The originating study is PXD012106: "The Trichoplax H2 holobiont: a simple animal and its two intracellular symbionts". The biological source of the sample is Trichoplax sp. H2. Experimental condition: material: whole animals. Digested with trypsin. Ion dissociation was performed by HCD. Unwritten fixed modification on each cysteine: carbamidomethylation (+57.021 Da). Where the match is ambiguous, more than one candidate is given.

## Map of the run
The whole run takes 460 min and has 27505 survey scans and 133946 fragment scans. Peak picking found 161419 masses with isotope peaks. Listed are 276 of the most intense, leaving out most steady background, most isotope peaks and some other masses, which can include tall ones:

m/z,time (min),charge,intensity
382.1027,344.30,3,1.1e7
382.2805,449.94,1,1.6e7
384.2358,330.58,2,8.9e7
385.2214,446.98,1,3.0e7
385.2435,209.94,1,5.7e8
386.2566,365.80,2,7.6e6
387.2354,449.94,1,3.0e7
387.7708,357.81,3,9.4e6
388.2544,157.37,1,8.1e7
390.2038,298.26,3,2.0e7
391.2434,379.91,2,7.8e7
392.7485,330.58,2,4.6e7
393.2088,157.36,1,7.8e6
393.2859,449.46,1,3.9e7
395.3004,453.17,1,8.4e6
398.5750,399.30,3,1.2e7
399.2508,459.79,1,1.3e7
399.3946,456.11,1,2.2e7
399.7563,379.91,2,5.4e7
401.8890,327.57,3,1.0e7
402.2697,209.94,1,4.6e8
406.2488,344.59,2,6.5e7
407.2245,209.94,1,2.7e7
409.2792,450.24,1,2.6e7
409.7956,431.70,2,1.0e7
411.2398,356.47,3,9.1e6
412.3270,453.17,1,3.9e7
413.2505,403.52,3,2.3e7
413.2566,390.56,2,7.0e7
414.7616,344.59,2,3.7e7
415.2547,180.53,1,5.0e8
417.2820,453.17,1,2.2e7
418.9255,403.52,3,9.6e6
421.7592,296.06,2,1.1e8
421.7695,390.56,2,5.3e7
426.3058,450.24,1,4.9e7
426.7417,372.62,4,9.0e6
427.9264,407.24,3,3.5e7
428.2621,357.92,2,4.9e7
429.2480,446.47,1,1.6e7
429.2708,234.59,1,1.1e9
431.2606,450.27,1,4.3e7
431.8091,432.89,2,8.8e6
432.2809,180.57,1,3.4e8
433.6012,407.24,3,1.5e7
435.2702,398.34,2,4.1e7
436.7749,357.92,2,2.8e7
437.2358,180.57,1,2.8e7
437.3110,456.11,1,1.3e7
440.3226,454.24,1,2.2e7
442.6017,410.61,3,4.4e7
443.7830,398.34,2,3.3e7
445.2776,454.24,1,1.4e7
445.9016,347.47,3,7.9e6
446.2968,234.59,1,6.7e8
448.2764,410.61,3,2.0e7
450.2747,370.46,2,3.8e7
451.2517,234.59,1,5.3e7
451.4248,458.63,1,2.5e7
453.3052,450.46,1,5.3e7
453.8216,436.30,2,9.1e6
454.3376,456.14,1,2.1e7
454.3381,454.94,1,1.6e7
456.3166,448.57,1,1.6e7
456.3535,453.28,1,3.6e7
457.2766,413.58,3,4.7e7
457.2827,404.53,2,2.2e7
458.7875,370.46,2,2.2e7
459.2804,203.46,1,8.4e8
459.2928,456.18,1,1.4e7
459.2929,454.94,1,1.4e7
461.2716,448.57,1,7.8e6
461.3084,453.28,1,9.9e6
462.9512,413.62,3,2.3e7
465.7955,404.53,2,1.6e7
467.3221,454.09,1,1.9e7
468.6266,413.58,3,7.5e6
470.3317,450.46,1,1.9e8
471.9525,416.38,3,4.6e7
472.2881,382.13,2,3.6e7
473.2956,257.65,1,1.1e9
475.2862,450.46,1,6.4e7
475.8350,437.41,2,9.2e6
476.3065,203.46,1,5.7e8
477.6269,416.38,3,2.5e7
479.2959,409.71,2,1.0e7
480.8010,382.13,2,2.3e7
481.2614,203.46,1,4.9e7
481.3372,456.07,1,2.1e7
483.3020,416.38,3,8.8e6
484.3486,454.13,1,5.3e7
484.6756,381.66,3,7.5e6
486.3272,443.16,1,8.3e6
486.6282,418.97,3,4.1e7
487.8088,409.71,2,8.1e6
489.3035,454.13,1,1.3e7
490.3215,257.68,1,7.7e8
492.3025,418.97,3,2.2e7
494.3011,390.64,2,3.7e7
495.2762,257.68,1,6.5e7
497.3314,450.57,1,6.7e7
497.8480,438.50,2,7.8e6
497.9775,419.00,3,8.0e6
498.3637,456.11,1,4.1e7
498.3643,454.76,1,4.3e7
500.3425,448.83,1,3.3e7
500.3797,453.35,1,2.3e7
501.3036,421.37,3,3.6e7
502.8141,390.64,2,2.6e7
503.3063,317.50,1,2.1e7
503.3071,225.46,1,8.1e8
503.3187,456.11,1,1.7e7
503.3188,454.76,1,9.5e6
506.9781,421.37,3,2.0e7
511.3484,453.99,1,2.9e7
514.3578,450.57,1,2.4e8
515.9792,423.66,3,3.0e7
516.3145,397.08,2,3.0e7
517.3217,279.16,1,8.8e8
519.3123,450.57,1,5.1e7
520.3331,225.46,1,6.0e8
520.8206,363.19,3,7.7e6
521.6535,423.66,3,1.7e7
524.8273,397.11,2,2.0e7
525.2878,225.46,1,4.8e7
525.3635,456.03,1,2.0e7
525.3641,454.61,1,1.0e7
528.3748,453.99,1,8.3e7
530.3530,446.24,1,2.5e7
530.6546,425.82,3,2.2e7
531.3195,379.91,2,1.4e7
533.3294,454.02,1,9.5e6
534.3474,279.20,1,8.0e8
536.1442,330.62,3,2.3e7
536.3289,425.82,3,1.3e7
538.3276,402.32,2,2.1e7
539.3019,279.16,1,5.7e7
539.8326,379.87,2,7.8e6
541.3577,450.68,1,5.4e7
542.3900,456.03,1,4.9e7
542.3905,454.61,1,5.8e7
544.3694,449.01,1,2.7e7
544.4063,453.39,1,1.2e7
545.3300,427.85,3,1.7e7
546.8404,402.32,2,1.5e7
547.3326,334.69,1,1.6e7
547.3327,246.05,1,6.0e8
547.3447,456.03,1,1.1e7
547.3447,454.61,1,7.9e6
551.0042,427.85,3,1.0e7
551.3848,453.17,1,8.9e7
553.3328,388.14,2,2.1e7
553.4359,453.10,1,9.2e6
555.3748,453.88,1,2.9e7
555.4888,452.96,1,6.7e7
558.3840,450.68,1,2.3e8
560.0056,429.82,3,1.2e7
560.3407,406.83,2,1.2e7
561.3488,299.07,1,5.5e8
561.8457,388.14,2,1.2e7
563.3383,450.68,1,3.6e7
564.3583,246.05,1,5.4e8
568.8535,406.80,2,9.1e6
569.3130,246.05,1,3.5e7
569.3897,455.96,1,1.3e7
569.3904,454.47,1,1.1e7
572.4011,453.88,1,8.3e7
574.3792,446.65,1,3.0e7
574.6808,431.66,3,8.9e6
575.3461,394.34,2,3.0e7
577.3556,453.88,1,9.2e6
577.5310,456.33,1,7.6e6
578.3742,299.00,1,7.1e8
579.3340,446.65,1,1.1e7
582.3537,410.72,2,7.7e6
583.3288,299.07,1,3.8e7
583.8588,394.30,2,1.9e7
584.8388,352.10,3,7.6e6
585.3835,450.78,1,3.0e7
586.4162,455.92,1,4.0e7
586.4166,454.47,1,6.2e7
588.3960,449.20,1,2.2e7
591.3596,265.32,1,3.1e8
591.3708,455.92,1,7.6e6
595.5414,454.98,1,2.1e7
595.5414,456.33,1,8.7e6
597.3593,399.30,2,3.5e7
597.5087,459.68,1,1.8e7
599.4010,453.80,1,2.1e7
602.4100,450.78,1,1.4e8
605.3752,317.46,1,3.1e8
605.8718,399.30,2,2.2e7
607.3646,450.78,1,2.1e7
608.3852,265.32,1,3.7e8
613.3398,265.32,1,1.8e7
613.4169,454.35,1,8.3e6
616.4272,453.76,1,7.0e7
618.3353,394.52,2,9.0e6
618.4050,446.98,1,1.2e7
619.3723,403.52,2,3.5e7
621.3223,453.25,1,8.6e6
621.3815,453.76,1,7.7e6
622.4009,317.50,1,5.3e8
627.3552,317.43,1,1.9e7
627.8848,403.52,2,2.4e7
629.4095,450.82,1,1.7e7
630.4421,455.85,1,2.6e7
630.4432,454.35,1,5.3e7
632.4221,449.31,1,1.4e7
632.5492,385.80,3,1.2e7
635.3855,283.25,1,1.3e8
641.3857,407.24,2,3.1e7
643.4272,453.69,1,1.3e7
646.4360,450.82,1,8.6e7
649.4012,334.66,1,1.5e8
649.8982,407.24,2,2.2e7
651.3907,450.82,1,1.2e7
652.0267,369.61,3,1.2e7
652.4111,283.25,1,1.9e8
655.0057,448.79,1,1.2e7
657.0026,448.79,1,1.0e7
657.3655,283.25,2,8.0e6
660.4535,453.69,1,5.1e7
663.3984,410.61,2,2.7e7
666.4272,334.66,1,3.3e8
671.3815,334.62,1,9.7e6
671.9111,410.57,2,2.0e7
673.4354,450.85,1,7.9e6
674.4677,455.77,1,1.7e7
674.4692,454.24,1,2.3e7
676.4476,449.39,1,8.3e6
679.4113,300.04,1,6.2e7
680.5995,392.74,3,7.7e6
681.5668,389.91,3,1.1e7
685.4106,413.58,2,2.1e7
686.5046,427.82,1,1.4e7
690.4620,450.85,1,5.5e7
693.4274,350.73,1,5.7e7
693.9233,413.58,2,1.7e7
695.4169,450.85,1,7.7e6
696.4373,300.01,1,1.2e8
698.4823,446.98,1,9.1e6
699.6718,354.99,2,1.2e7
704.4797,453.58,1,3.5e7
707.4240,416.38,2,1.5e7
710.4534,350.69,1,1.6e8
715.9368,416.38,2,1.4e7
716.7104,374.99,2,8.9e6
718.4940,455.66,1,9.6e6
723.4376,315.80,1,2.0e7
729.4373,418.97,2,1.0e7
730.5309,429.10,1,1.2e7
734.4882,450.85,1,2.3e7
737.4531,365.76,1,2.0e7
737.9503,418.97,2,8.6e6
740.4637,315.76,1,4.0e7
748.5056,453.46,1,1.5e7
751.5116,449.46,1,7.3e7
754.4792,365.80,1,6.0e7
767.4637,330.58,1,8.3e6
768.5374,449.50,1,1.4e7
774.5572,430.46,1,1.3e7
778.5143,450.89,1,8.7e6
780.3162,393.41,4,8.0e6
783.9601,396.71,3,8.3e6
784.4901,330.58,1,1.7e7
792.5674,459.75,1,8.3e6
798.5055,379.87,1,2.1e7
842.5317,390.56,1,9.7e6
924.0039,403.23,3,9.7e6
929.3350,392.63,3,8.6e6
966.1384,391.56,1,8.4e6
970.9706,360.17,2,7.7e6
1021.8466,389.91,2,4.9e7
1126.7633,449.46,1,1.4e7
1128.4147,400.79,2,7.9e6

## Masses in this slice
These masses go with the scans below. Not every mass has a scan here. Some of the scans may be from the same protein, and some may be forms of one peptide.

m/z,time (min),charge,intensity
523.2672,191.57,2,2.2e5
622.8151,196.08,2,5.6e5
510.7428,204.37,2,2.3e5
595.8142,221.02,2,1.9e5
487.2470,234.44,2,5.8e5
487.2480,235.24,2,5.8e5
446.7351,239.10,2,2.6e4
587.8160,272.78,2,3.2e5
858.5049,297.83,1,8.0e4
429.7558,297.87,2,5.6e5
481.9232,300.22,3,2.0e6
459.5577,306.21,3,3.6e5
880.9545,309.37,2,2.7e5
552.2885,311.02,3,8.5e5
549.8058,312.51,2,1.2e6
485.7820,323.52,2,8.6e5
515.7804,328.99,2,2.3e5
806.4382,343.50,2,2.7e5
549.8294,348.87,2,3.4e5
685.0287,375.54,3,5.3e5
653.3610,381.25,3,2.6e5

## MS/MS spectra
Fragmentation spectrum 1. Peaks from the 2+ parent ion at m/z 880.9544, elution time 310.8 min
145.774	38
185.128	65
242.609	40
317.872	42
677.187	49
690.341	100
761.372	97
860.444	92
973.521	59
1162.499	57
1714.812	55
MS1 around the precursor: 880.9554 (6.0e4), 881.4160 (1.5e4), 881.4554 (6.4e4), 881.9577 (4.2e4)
First choice: no confident match

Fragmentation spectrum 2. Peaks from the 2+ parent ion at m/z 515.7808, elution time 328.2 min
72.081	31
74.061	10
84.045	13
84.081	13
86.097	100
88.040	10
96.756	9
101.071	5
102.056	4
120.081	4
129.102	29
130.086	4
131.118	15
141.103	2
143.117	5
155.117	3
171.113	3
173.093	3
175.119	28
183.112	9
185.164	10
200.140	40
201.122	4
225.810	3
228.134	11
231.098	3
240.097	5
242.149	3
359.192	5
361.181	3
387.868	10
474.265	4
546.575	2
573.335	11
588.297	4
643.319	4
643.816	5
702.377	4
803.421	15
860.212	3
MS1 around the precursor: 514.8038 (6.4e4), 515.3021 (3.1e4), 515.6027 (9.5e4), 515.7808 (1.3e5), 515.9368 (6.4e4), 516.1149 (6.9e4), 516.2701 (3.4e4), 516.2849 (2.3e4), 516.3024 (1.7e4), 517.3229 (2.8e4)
First choice: NLTEVLADR [very high, 99%]
What each peak is: imm(V) = 72.081; imm(T) = 74.061; imm(E-H2O) = 84.045; imm(L/I) = 86.097; imm(D) = 88.040; imm(E) = 102.056; y1 = 175.119; a2 = 200.140; b2 = 228.134; internal TE = 231.098; y3 = 361.181; y4 = 474.265; y5 = 573.335; y6 = 702.377; y7 = 803.421

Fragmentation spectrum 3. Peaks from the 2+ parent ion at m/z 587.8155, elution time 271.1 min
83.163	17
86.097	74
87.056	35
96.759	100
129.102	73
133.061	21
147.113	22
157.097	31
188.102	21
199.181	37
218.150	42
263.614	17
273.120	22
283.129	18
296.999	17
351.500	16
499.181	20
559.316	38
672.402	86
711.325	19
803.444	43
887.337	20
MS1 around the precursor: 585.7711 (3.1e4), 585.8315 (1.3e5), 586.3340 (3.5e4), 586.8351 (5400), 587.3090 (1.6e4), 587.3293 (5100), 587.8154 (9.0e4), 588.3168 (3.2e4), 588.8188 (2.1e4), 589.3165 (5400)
First choice: VGNTMIGQGVAK [very high, 99%]
What each peak is: imm(L/I) = 86.097; imm(N) = 87.056; a2 = 129.102; y1 = 147.113; b2 = 157.097; y2 = 218.150; internal GNT = 273.120; y6 = 559.316; y7 = 672.402; y8 = 803.444

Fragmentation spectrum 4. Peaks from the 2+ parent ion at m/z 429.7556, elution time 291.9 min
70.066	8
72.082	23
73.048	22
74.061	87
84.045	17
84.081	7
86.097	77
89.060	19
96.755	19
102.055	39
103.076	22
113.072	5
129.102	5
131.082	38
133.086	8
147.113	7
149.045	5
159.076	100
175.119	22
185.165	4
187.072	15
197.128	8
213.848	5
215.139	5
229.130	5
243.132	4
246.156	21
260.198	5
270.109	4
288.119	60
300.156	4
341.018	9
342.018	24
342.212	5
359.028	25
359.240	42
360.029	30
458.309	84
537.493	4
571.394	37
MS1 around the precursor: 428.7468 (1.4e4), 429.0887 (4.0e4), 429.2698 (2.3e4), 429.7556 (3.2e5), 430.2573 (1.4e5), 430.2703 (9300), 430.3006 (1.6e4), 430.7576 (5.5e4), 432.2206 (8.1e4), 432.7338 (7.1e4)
First choice: TGEIVLAR [very high, 99%]
What each peak is: imm(V) = 72.082; a1 = 74.061; imm(E-H2O) = 84.045; imm(L/I) = 86.097; imm(E) = 102.055; a2 = 131.082; b2 = 159.076; y1 = 175.119; internal GE = 187.072; internal EI-CO = 215.139; y2-NH3 = 229.130; internal EI = 243.132; y2 = 246.156; b3-H2O = 270.109; b3 = 288.119; internal GEI = 300.156; y3-NH3 = 342.212; y3 = 359.240; y4 = 458.309; y5 = 571.394

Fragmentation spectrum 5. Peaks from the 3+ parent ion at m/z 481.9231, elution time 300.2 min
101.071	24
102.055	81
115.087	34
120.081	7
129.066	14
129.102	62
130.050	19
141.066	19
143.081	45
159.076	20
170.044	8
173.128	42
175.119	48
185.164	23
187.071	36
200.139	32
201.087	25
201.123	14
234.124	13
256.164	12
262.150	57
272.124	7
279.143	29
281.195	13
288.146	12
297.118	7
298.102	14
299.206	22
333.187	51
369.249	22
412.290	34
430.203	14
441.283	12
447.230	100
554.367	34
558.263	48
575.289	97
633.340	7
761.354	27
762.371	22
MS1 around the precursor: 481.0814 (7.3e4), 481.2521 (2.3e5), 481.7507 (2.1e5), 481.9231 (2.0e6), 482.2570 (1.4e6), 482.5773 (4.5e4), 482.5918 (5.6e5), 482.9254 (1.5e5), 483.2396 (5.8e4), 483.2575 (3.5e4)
First choice: AKVIAAEGEQNASR [very high, 99%]
What each peak is: imm(Q) = 101.071; imm(E) = 102.055; internal AA-CO = 115.087; internal AS-H2O = 141.066; internal AA = 143.081; internal AS = 159.076; y1 = 175.119; internal EG = 187.071; b2 = 200.139; internal AE = 201.087; internal IAA = 256.164; y2 = 262.150; internal AAE = 272.124; y5-H2O 2+ = 279.143; b3-H2O = 281.195; y5 2+ = 288.146; b3 = 299.206; y3 = 333.187; b4 = 412.290; y4-NH3 = 430.203; y4 = 447.230; b6 = 554.367; y5-NH3 = 558.263; y5 = 575.289; y7 = 761.354

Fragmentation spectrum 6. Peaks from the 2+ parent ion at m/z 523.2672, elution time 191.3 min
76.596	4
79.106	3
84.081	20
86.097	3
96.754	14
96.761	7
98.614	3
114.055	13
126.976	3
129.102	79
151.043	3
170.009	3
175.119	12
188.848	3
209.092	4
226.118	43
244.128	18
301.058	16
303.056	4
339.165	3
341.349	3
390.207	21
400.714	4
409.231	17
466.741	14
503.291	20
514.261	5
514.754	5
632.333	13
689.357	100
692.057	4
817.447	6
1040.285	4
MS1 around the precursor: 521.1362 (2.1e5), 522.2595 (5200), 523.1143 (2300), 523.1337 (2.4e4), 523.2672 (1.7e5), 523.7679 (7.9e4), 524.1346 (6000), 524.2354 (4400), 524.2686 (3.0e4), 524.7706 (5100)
First choice: [Acetyl]-ADKGEISQR [very high, 99%]
What each peak is: imm(K-NH3) = 84.081; imm(L/I) = 86.097; b1 = 114.055; y1 = 175.119; internal DK = 244.128; b3-H2O = 339.165; y3 = 390.207; y7-NH3 2+ = 400.714; y7 2+ = 409.231; y8 2+ = 466.741; y4 = 503.291; prec-H2O 2+ = 514.261; prec-NH3 2+ = 514.754; y5 = 632.333; y6 = 689.357; y7 = 817.447

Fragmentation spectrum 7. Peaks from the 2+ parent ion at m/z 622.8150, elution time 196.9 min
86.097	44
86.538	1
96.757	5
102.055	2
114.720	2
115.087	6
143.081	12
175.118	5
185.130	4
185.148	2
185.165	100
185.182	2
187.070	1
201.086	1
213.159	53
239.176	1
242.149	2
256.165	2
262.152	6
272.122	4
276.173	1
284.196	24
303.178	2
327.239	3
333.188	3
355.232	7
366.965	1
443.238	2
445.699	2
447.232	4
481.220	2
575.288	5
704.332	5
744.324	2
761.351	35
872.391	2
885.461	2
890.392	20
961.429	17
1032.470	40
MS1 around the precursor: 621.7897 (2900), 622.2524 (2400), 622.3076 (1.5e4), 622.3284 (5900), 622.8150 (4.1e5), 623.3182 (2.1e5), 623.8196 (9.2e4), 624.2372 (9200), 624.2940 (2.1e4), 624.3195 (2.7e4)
Compared with scan 5, this peptide measures about 199.13 Da lighter. Shared peaks include that scan's y1, y2, y3, y4, y5 and y7. Shifted by that mass: that scan's b4 to 213.159 (b2 here), b6 to 355.232 (b4 here).
First choice: VIAAEGEQNASR [very high, 99%]
What each peak is: imm(L/I) = 86.097; imm(E) = 102.055; internal AA-CO = 115.087; internal AA = 143.081; y1 = 175.118; internal IA = 185.130; a2 = 185.165; internal EG = 187.070; internal AE = 201.086; b2 = 213.159; internal IAA = 256.165; y2 = 262.152; internal AAE = 272.122; b3 = 284.196; a4 = 327.239; y3 = 333.188; b4 = 355.232; y8 2+ = 445.699; y4 = 447.232; y9 2+ = 481.220; y5 = 575.288; y6 = 704.332; y7-NH3 = 744.324; y7 = 761.351; y8-H2O = 872.391; y8 = 890.392; y9 = 961.429; y10 = 1032.470

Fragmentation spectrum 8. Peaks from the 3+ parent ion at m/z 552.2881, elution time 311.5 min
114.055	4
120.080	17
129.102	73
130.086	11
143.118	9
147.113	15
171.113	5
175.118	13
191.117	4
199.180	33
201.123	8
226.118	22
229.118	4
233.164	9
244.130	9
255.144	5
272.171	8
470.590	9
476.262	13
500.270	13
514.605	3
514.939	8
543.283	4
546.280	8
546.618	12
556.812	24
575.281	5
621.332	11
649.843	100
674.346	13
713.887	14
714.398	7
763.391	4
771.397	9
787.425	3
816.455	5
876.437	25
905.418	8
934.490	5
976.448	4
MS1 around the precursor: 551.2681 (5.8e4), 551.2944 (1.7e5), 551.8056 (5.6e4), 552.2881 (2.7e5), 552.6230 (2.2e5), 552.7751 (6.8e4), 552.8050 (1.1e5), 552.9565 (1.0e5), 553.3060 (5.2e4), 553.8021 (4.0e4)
Compared with scan 6, the neutral mass is about 609.32 Da heavier. Shared peaks include scan 6's b1 and y1. Shifted by that mass, divided by the ion's charge: scan 6's y7 2+ to 713.887 (y12 2+ here), y8 2+ to 771.397 (y13 2+ here).
First choice: [Acetyl]-ADKGEISQREINPR [very high, 99%]
What each peak is: b1 = 114.055; y1 = 175.118; y2-NH3 = 255.144; y2 = 272.171; y12 3+ = 476.262; y8 2+ = 500.270; y13 3+ = 514.605; prec-H2O 3+ = 546.280; prec-H2O 3+ iso1 = 546.618; y9 2+ = 556.812; y10 2+ = 621.332; y11 2+ = 649.843; y12 2+ = 713.887; y13 2+ = 771.397

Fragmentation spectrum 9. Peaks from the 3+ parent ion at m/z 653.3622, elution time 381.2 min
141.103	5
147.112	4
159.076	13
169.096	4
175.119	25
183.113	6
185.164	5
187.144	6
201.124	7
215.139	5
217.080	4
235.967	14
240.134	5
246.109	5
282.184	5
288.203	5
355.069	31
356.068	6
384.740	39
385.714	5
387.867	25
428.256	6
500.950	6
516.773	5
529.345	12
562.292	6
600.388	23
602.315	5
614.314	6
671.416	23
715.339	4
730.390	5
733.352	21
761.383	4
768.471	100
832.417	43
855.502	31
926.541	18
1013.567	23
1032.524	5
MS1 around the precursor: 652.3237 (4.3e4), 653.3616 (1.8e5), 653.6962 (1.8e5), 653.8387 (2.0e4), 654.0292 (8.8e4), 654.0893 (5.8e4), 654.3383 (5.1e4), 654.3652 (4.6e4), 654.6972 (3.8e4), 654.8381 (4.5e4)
First choice: AFKEAADVISASPAALQLR [very high, 99%]
What each peak is: internal PA-CO = 141.103; internal SA = 159.076; internal PA = 169.096; y1 = 175.119; internal IS-H2O = 183.113; internal IS = 201.124; internal PAA = 240.134; internal SAS = 246.109; y2 = 288.203; y7 2+ = 384.740; y8 2+ = 428.256; b10 2+ = 516.773; y4 = 529.345; y5 = 600.388; y6 = 671.416; b7-H2O = 715.339; b7 = 733.352; y7 = 768.471; b8 = 832.417; y8 = 855.502; y9 = 926.541; y10 = 1013.567; b10 = 1032.524

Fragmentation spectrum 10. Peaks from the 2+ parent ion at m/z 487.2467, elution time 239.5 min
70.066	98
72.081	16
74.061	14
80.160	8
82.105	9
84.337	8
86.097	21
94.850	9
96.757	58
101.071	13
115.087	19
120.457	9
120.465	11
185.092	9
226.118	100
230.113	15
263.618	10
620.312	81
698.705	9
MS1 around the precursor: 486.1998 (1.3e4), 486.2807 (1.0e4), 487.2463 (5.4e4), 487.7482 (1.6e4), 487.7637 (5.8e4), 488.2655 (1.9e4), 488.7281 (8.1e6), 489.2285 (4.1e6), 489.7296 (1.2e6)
First choice: GAPQPSNFR [high, 85%]
What each peak is: imm(P) = 70.066; a2 = 101.071; internal PS = 185.092; b3 = 226.118; y5 = 620.312

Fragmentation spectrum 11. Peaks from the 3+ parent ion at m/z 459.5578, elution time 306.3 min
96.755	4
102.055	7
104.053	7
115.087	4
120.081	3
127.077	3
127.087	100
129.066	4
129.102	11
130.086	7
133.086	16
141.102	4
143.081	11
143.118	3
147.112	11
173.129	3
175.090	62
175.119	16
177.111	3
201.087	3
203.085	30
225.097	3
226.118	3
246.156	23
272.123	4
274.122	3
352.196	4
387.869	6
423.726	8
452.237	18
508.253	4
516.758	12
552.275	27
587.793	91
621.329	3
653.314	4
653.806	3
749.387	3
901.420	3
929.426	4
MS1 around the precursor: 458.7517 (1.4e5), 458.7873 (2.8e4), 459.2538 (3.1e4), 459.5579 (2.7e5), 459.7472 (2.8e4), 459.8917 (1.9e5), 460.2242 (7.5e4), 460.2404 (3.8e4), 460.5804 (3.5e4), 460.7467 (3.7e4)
First choice: AMAAEAEATREAR [very high, 99%]
What each peak is: imm(E) = 102.055; imm(M) = 104.053; internal AA-CO = 115.087; internal AA = 143.081; a2 = 175.090; y1 = 175.119; internal AE = 201.087; b2 = 203.085; y2 = 246.156; internal AAE = 272.123; b3 = 274.122; y6 2+ = 352.196; y8 2+ = 452.237; y9 2+ = 516.758; y10 2+ = 552.275; y11 2+ = 587.793; y12 2+ = 653.314

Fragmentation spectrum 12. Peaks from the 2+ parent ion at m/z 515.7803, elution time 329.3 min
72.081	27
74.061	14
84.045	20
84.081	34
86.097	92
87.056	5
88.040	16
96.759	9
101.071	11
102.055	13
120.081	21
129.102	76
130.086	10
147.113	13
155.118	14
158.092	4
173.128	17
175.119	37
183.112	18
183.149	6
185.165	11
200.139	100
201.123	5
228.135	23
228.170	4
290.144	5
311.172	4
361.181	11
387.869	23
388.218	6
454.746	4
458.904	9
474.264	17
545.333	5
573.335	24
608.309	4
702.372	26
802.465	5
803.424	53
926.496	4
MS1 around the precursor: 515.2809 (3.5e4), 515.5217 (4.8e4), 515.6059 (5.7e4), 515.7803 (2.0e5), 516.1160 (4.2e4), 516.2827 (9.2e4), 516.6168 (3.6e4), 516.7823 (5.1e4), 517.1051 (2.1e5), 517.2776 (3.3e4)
Same precursor as scan 2. Shared peaks include that scan's b2, y1, y3, y4, y5, y6 and y7.
First choice: NLTEVLADR [very high, 99%]
What each peak is: imm(V) = 72.081; imm(T) = 74.061; imm(E-H2O) = 84.045; imm(L/I) = 86.097; a1 = 87.056; imm(D) = 88.040; imm(E) = 102.055; y1-NH3 = 158.092; y1 = 175.119; a2 = 200.139; b2 = 228.135; y2 = 290.144; b3-H2O = 311.172; y3 = 361.181; y4 = 474.264; y5 = 573.335; y6 = 702.372; y7 = 803.424

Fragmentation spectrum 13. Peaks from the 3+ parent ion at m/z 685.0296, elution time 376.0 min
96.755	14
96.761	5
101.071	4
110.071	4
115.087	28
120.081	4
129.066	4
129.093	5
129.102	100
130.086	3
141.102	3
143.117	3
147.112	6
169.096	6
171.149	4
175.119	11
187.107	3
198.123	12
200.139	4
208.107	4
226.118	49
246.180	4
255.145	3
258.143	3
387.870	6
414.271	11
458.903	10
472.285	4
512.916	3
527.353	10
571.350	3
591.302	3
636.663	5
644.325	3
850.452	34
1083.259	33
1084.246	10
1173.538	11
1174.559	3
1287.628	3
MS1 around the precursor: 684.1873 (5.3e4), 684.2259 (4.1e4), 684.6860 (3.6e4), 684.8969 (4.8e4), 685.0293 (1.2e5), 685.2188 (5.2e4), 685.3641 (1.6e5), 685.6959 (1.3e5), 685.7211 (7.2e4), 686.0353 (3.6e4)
First choice: GAPQPSNFRIDEVDLPAVK [high, 90%]
What each peak is: a2 = 101.071; imm(F) = 120.081; b2 = 129.066; y1-H2O = 129.102; y1-NH3 = 130.086; y1 = 147.112; a3 = 198.123; b3-H2O = 208.107; b3 = 226.118; y2 = 246.180; y4 = 414.271; y5 = 527.353; y15 2+ = 850.452

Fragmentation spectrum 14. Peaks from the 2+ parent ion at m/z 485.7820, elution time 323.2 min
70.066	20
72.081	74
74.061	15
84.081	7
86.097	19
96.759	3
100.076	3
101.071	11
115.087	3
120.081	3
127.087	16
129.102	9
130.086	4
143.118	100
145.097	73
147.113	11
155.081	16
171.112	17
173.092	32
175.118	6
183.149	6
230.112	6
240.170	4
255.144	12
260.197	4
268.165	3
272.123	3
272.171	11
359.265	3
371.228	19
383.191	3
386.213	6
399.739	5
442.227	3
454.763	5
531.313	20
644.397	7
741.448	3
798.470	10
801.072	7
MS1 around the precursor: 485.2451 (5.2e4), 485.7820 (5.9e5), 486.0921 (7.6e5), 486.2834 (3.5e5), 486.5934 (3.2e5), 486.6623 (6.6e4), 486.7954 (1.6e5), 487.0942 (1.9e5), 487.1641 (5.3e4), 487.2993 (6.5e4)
First choice: TAGPIGDVLK [very high, 99%]
What each peak is: imm(P) = 70.066; imm(V) = 72.081; a1 = 74.061; imm(K-NH3) = 84.081; imm(L/I) = 86.097; y1-H2O = 129.102; y1-NH3 = 130.086; internal IG-CO = 143.118; a2 = 145.097; y1 = 147.113; b2-H2O = 155.081; internal IG = 171.112; b2 = 173.092; b3 = 230.112; y2 = 260.197; internal GPI = 268.165; internal GDV = 272.123; y3 = 359.265; y7 2+ = 371.228; internal PIGD = 383.191; y8 2+ = 399.739; y5 = 531.313; y6 = 644.397; y7 = 741.448; y8 = 798.470

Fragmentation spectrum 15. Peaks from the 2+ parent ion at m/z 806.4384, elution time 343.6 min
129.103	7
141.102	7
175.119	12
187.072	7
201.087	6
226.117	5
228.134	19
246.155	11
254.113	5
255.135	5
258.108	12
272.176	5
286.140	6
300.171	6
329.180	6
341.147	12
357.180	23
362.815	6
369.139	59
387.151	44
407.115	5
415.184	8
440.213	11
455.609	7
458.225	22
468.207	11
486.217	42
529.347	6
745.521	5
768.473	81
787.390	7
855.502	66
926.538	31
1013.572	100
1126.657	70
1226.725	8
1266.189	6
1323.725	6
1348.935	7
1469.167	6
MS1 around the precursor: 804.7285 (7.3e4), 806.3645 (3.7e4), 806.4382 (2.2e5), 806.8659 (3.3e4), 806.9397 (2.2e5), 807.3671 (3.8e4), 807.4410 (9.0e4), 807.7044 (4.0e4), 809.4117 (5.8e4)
Against scan 9, the neutral mass is about 346.20 Da lighter. Shared peaks include scan 9's y1, y4, y7, y8, y9 and y10. Shifted by that mass: scan 9's b7 to 387.151 (b4 here), b8 to 486.217 (b5 here).
First choice: EAADVISASPAALQLR [very high, 99%]
What each peak is: y1 = 175.119; internal AD = 187.072; b2 = 201.087; b3-H2O = 254.113; internal AAD = 258.108; internal ADV = 286.140; b4-H2O = 369.139; b4 = 387.151; a5 = 458.225; b5-H2O = 468.207; b5 = 486.217; y4 = 529.347; y7 = 768.473; y8 = 855.502; y9 = 926.538; y10 = 1013.572; y11 = 1126.657; y13-NH3 = 1323.725

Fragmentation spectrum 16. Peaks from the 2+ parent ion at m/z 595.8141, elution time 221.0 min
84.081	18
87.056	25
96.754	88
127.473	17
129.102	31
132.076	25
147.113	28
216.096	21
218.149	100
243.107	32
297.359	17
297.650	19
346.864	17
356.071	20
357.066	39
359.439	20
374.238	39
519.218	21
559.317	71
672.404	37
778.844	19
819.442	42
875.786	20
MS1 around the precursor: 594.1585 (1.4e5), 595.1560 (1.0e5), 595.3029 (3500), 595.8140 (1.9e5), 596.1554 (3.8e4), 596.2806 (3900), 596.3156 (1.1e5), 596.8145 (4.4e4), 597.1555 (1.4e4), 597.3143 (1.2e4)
Compared with scan 3, this peptide measures about 16.00 Da heavier. Shared peaks include that scan's y1, y2, y6 and y7. Moved by the same mass: that scan's y8 to 819.442.
First choice: VGNTM[Oxidation]IGQGVAK [very high, 99%]
What each peak is: imm(K-NH3) = 84.081; imm(N) = 87.056; a2 = 129.102; y1 = 147.113; internal NT = 216.096; y2 = 218.149; internal GQG = 243.107; y4 = 374.238; b5 = 519.218; y6 = 559.317; y7 = 672.404; y8 = 819.442

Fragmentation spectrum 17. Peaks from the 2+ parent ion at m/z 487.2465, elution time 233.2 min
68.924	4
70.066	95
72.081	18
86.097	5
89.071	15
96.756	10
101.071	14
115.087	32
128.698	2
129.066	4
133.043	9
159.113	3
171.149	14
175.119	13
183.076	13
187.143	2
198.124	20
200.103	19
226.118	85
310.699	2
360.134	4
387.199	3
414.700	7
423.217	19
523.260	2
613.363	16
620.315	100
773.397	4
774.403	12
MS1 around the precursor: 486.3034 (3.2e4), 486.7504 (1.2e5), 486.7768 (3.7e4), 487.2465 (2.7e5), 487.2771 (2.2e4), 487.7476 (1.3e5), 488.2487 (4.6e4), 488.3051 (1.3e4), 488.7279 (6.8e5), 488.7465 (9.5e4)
First choice: GAPQPSNFR [very high, 99%]
What each peak is: imm(P) = 70.066; a2 = 101.071; b2 = 129.066; y1 = 175.119; a3 = 198.124; b3 = 226.118; y7-NH3 2+ = 414.700; y7 2+ = 423.217; y4 = 523.260; y5 = 620.315

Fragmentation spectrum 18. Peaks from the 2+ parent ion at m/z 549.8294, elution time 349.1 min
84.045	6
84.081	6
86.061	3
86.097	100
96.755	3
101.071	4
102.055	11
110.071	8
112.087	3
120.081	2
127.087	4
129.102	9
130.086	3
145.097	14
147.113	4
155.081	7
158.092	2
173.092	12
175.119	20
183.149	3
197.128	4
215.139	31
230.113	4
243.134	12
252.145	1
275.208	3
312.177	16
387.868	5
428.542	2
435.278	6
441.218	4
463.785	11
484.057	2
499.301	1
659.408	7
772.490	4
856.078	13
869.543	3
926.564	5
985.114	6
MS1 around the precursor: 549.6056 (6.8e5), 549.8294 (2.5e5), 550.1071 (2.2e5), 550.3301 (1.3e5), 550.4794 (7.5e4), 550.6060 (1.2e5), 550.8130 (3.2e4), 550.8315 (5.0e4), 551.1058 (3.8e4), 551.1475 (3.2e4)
Against scan 14, the neutral mass is about 128.09 Da heavier. Shared peaks include that scan's b2, b3 and y1. Shifted by that mass, divided by the ion's charge: that scan's y5 to 659.408 (y6 here), y6 to 772.490 (y7 here), y7 to 869.543 (y8 here), y7 2+ to 435.278 (y8 2+ here), y8 to 926.564 (y9 here).
First choice: TAGPIGDVLKK [very high, 99%]
What each peak is: imm(K-NH3) = 84.081; imm(L/I) = 86.097; y1-H2O = 129.102; y1-NH3 = 130.086; a2 = 145.097; y1 = 147.113; b2-H2O = 155.081; b2 = 173.092; b3 = 230.113; y2 = 275.208; y8 2+ = 435.278; y9 2+ = 463.785; y10 2+ = 499.301; y6 = 659.408; y7 = 772.490; y8 = 869.543; y9 = 926.564

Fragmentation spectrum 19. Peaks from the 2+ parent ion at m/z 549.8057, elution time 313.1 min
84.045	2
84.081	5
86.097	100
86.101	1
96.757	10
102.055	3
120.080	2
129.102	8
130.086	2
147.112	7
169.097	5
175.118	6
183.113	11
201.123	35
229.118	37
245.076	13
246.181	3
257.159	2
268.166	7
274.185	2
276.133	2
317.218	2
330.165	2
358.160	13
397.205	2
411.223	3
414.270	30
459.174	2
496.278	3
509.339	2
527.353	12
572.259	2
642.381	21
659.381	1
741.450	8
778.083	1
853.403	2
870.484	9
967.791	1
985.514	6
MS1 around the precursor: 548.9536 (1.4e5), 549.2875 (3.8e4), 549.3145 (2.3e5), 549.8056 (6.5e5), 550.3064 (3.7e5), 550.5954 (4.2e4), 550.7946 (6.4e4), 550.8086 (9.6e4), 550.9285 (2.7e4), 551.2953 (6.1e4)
Against scan 13, this peptide measures about 954.47 Da lighter. Recurring here: scan 13's y1, y2, y4 and y5.
First choice: IDEVDLPAVK [very high, 99%]
What each peak is: imm(E-H2O) = 84.045; imm(K-NH3) = 84.081; imm(L/I) = 86.097; imm(E) = 102.055; y1-H2O = 129.102; y1-NH3 = 130.086; y1 = 147.112; internal PA = 169.097; a2 = 201.123; b2 = 229.118; internal DE = 245.076; y2 = 246.181; internal PAV = 268.166; y3 = 317.218; a3 = 330.165; b3 = 358.160; internal DLPA = 397.205; y4 = 414.270; internal DEVD = 459.174; y5 = 527.353; b5 = 572.259; y6 = 642.381; y7 = 741.450; y8 = 870.484; y9 = 985.514

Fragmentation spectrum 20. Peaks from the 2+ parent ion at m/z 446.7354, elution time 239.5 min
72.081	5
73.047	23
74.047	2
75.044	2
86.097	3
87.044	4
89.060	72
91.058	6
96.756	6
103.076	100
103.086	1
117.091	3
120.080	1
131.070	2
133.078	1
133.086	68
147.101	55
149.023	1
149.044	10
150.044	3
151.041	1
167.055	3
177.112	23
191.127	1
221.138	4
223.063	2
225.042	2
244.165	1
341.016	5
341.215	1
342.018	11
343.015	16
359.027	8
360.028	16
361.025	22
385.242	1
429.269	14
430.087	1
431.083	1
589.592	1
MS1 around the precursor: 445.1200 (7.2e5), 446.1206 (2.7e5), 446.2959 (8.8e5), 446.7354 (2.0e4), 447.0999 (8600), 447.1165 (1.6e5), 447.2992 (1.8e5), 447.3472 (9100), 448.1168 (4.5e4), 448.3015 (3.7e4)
First choice: NDHKGPPK [high, 90%]
What each peak is: y2 = 244.165; y3 = 341.215

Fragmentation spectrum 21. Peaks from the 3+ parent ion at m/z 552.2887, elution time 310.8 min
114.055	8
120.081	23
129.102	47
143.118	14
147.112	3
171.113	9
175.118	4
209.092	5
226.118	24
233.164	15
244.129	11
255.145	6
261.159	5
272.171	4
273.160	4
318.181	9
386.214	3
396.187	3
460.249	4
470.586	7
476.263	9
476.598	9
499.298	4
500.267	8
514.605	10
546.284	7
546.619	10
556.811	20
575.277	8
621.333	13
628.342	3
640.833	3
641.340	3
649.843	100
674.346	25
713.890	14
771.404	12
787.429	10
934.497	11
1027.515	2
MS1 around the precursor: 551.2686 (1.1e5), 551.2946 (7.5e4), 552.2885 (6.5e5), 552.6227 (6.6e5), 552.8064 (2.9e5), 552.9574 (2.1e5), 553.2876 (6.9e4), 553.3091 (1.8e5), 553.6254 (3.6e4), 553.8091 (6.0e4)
The same precursor as scan 8. The peaks in common include scan 8's y8 2+, y9 2+, y10 2+, y11 2+, y12 2+, y12 3+, y13 2+ and y13 3+.
First choice: [Acetyl]-ADKGEISQREINPR [very high, 99%]
What each peak is: b1 = 114.055; y1 = 175.118; internal DK = 244.129; y2-NH3 = 255.145; y2 = 272.171; y3 = 386.214; b4-H2O = 396.187; y12 3+ = 476.263; y12 3+ iso1 = 476.598; y4 = 499.298; y8 2+ = 500.267; y13 3+ = 514.605; prec-H2O 3+ = 546.284; prec-H2O 3+ iso1 = 546.619; y9 2+ = 556.811; y10 2+ = 621.333; y5 = 628.342; y11-H2O 2+ = 640.833; y11-H2O 2+ iso1 = 641.340; y11 2+ = 649.843; y12 2+ = 713.890; y13 2+ = 771.404; b9 = 1027.515
Probable co-eluting peptide: AVFIVDQNAK (2+, m/z 552.81): y1 = 147.112; b2 = 171.113; b3 = 318.181; y4 = 460.249; y5 = 575.277; y6 = 674.346; y7 = 787.429; y8 = 934.497

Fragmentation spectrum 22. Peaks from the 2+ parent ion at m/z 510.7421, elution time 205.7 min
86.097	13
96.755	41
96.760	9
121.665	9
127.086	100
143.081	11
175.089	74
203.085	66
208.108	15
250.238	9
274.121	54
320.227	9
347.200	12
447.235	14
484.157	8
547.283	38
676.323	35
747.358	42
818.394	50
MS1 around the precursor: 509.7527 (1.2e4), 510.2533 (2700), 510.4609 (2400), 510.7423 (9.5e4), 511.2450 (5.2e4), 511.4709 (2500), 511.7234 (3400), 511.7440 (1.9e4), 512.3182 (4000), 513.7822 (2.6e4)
First choice: AMAAEAEATR [very high, 99%]
What each peak is: internal AA = 143.081; a2 = 175.089; b2 = 203.085; b3 = 274.121; y3 = 347.200; y5 = 547.283; y6 = 676.323; y7 = 747.358; y8 = 818.394

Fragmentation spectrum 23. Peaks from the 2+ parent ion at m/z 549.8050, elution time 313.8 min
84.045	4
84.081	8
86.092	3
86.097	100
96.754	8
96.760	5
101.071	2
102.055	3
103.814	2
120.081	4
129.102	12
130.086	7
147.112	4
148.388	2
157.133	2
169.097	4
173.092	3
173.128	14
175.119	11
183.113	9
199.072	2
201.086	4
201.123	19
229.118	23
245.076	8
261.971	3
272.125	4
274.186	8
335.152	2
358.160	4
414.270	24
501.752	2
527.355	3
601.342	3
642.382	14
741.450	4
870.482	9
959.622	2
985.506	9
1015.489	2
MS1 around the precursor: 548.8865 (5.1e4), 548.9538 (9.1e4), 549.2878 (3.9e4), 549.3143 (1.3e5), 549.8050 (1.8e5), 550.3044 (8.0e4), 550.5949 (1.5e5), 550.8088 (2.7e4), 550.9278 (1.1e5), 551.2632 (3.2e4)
The same precursor as scan 19. Recurring here: scan 19's b2, b3, y1, y4, y5, y6 and y7.
First choice: IDEVDLPAVK [very high, 99%]
What each peak is: imm(E-H2O) = 84.045; imm(K-NH3) = 84.081; imm(L/I) = 86.097; imm(E) = 102.055; y1-H2O = 129.102; y1-NH3 = 130.086; y1 = 147.112; internal PA = 169.097; a2 = 201.123; b2 = 229.118; internal DE = 245.076; b3 = 358.160; y4 = 414.270; y5 = 527.355; y6 = 642.382; y7 = 741.450

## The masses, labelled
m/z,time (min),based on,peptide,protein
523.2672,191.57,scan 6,[Acetyl]-ADKGEISQR,Band 7 domain-containing protein (B3RKW0)
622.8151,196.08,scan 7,VIAAEGEQNASR,Band 7 domain-containing protein (B3RKW0)
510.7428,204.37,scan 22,AMAAEAEATR,Band 7 domain-containing protein (B3RKW0)
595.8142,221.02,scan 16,VGNTM[Oxidation]IGQGVAK,Prostaglandin reductase 1 (B3S436)
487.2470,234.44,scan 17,GAPQPSNFR,Prostaglandin reductase 1 (B3S436)
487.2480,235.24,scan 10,GAPQPSNFR,Prostaglandin reductase 1 (B3S436)
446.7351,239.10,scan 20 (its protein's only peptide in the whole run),NDHKGPPK,C2H2-type domain-containing protein (B3RVK9) (rests on one peptide)
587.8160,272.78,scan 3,VGNTMIGQGVAK,Prostaglandin reductase 1 (B3S436)
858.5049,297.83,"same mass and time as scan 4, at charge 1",TGEIVLAR,Prostaglandin reductase 1 (B3S436)
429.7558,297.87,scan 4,TGEIVLAR,Prostaglandin reductase 1 (B3S436)
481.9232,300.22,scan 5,AKVIAAEGEQNASR,Band 7 domain-containing protein (B3RKW0)
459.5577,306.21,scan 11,AMAAEAEATREAR,Band 7 domain-containing protein (B3RKW0)
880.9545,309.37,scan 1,unknown,-
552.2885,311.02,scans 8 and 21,[Acetyl]-ADKGEISQREINPR,Band 7 domain-containing protein (B3RKW0)
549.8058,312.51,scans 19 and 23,IDEVDLPAVK,Prostaglandin reductase 1 (B3S436)
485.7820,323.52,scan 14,TAGPIGDVLK,Prostaglandin reductase 1 (B3S436)
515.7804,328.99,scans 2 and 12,NLTEVLADR,Band 7 domain-containing protein (B3RKW0)
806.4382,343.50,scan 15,EAADVISASPAALQLR,Band 7 domain-containing protein (B3RKW0)
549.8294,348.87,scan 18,TAGPIGDVLKK,Prostaglandin reductase 1 (B3S436)
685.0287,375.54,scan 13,GAPQPSNFRIDEVDLPAVK,Prostaglandin reductase 1 (B3S436)
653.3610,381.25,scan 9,AFKEAADVISASPAALQLR,Band 7 domain-containing protein (B3RKW0)

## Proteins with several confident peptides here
- Scans 2, 5, 6, 7, 8, 9, 11, 12, 15, 21 and 22: 9 peptides of Band 7 domain-containing protein (TRIADDRAFT_63487, B3RKW0, Trichoplax adhaerens). These scans cover residues 2-15, 163-171 and 210-255 of its 304 residues.
- Scans 3, 4, 10, 13, 14, 16, 17, 18, 19 and 23: 7 peptides of Prostaglandin reductase 1 (TRIADDRAFT_28673, B3S436, Trichoplax adhaerens). These scans cover residues 14-32, 58-69, 80-87 and 195-205 of its 331 residues.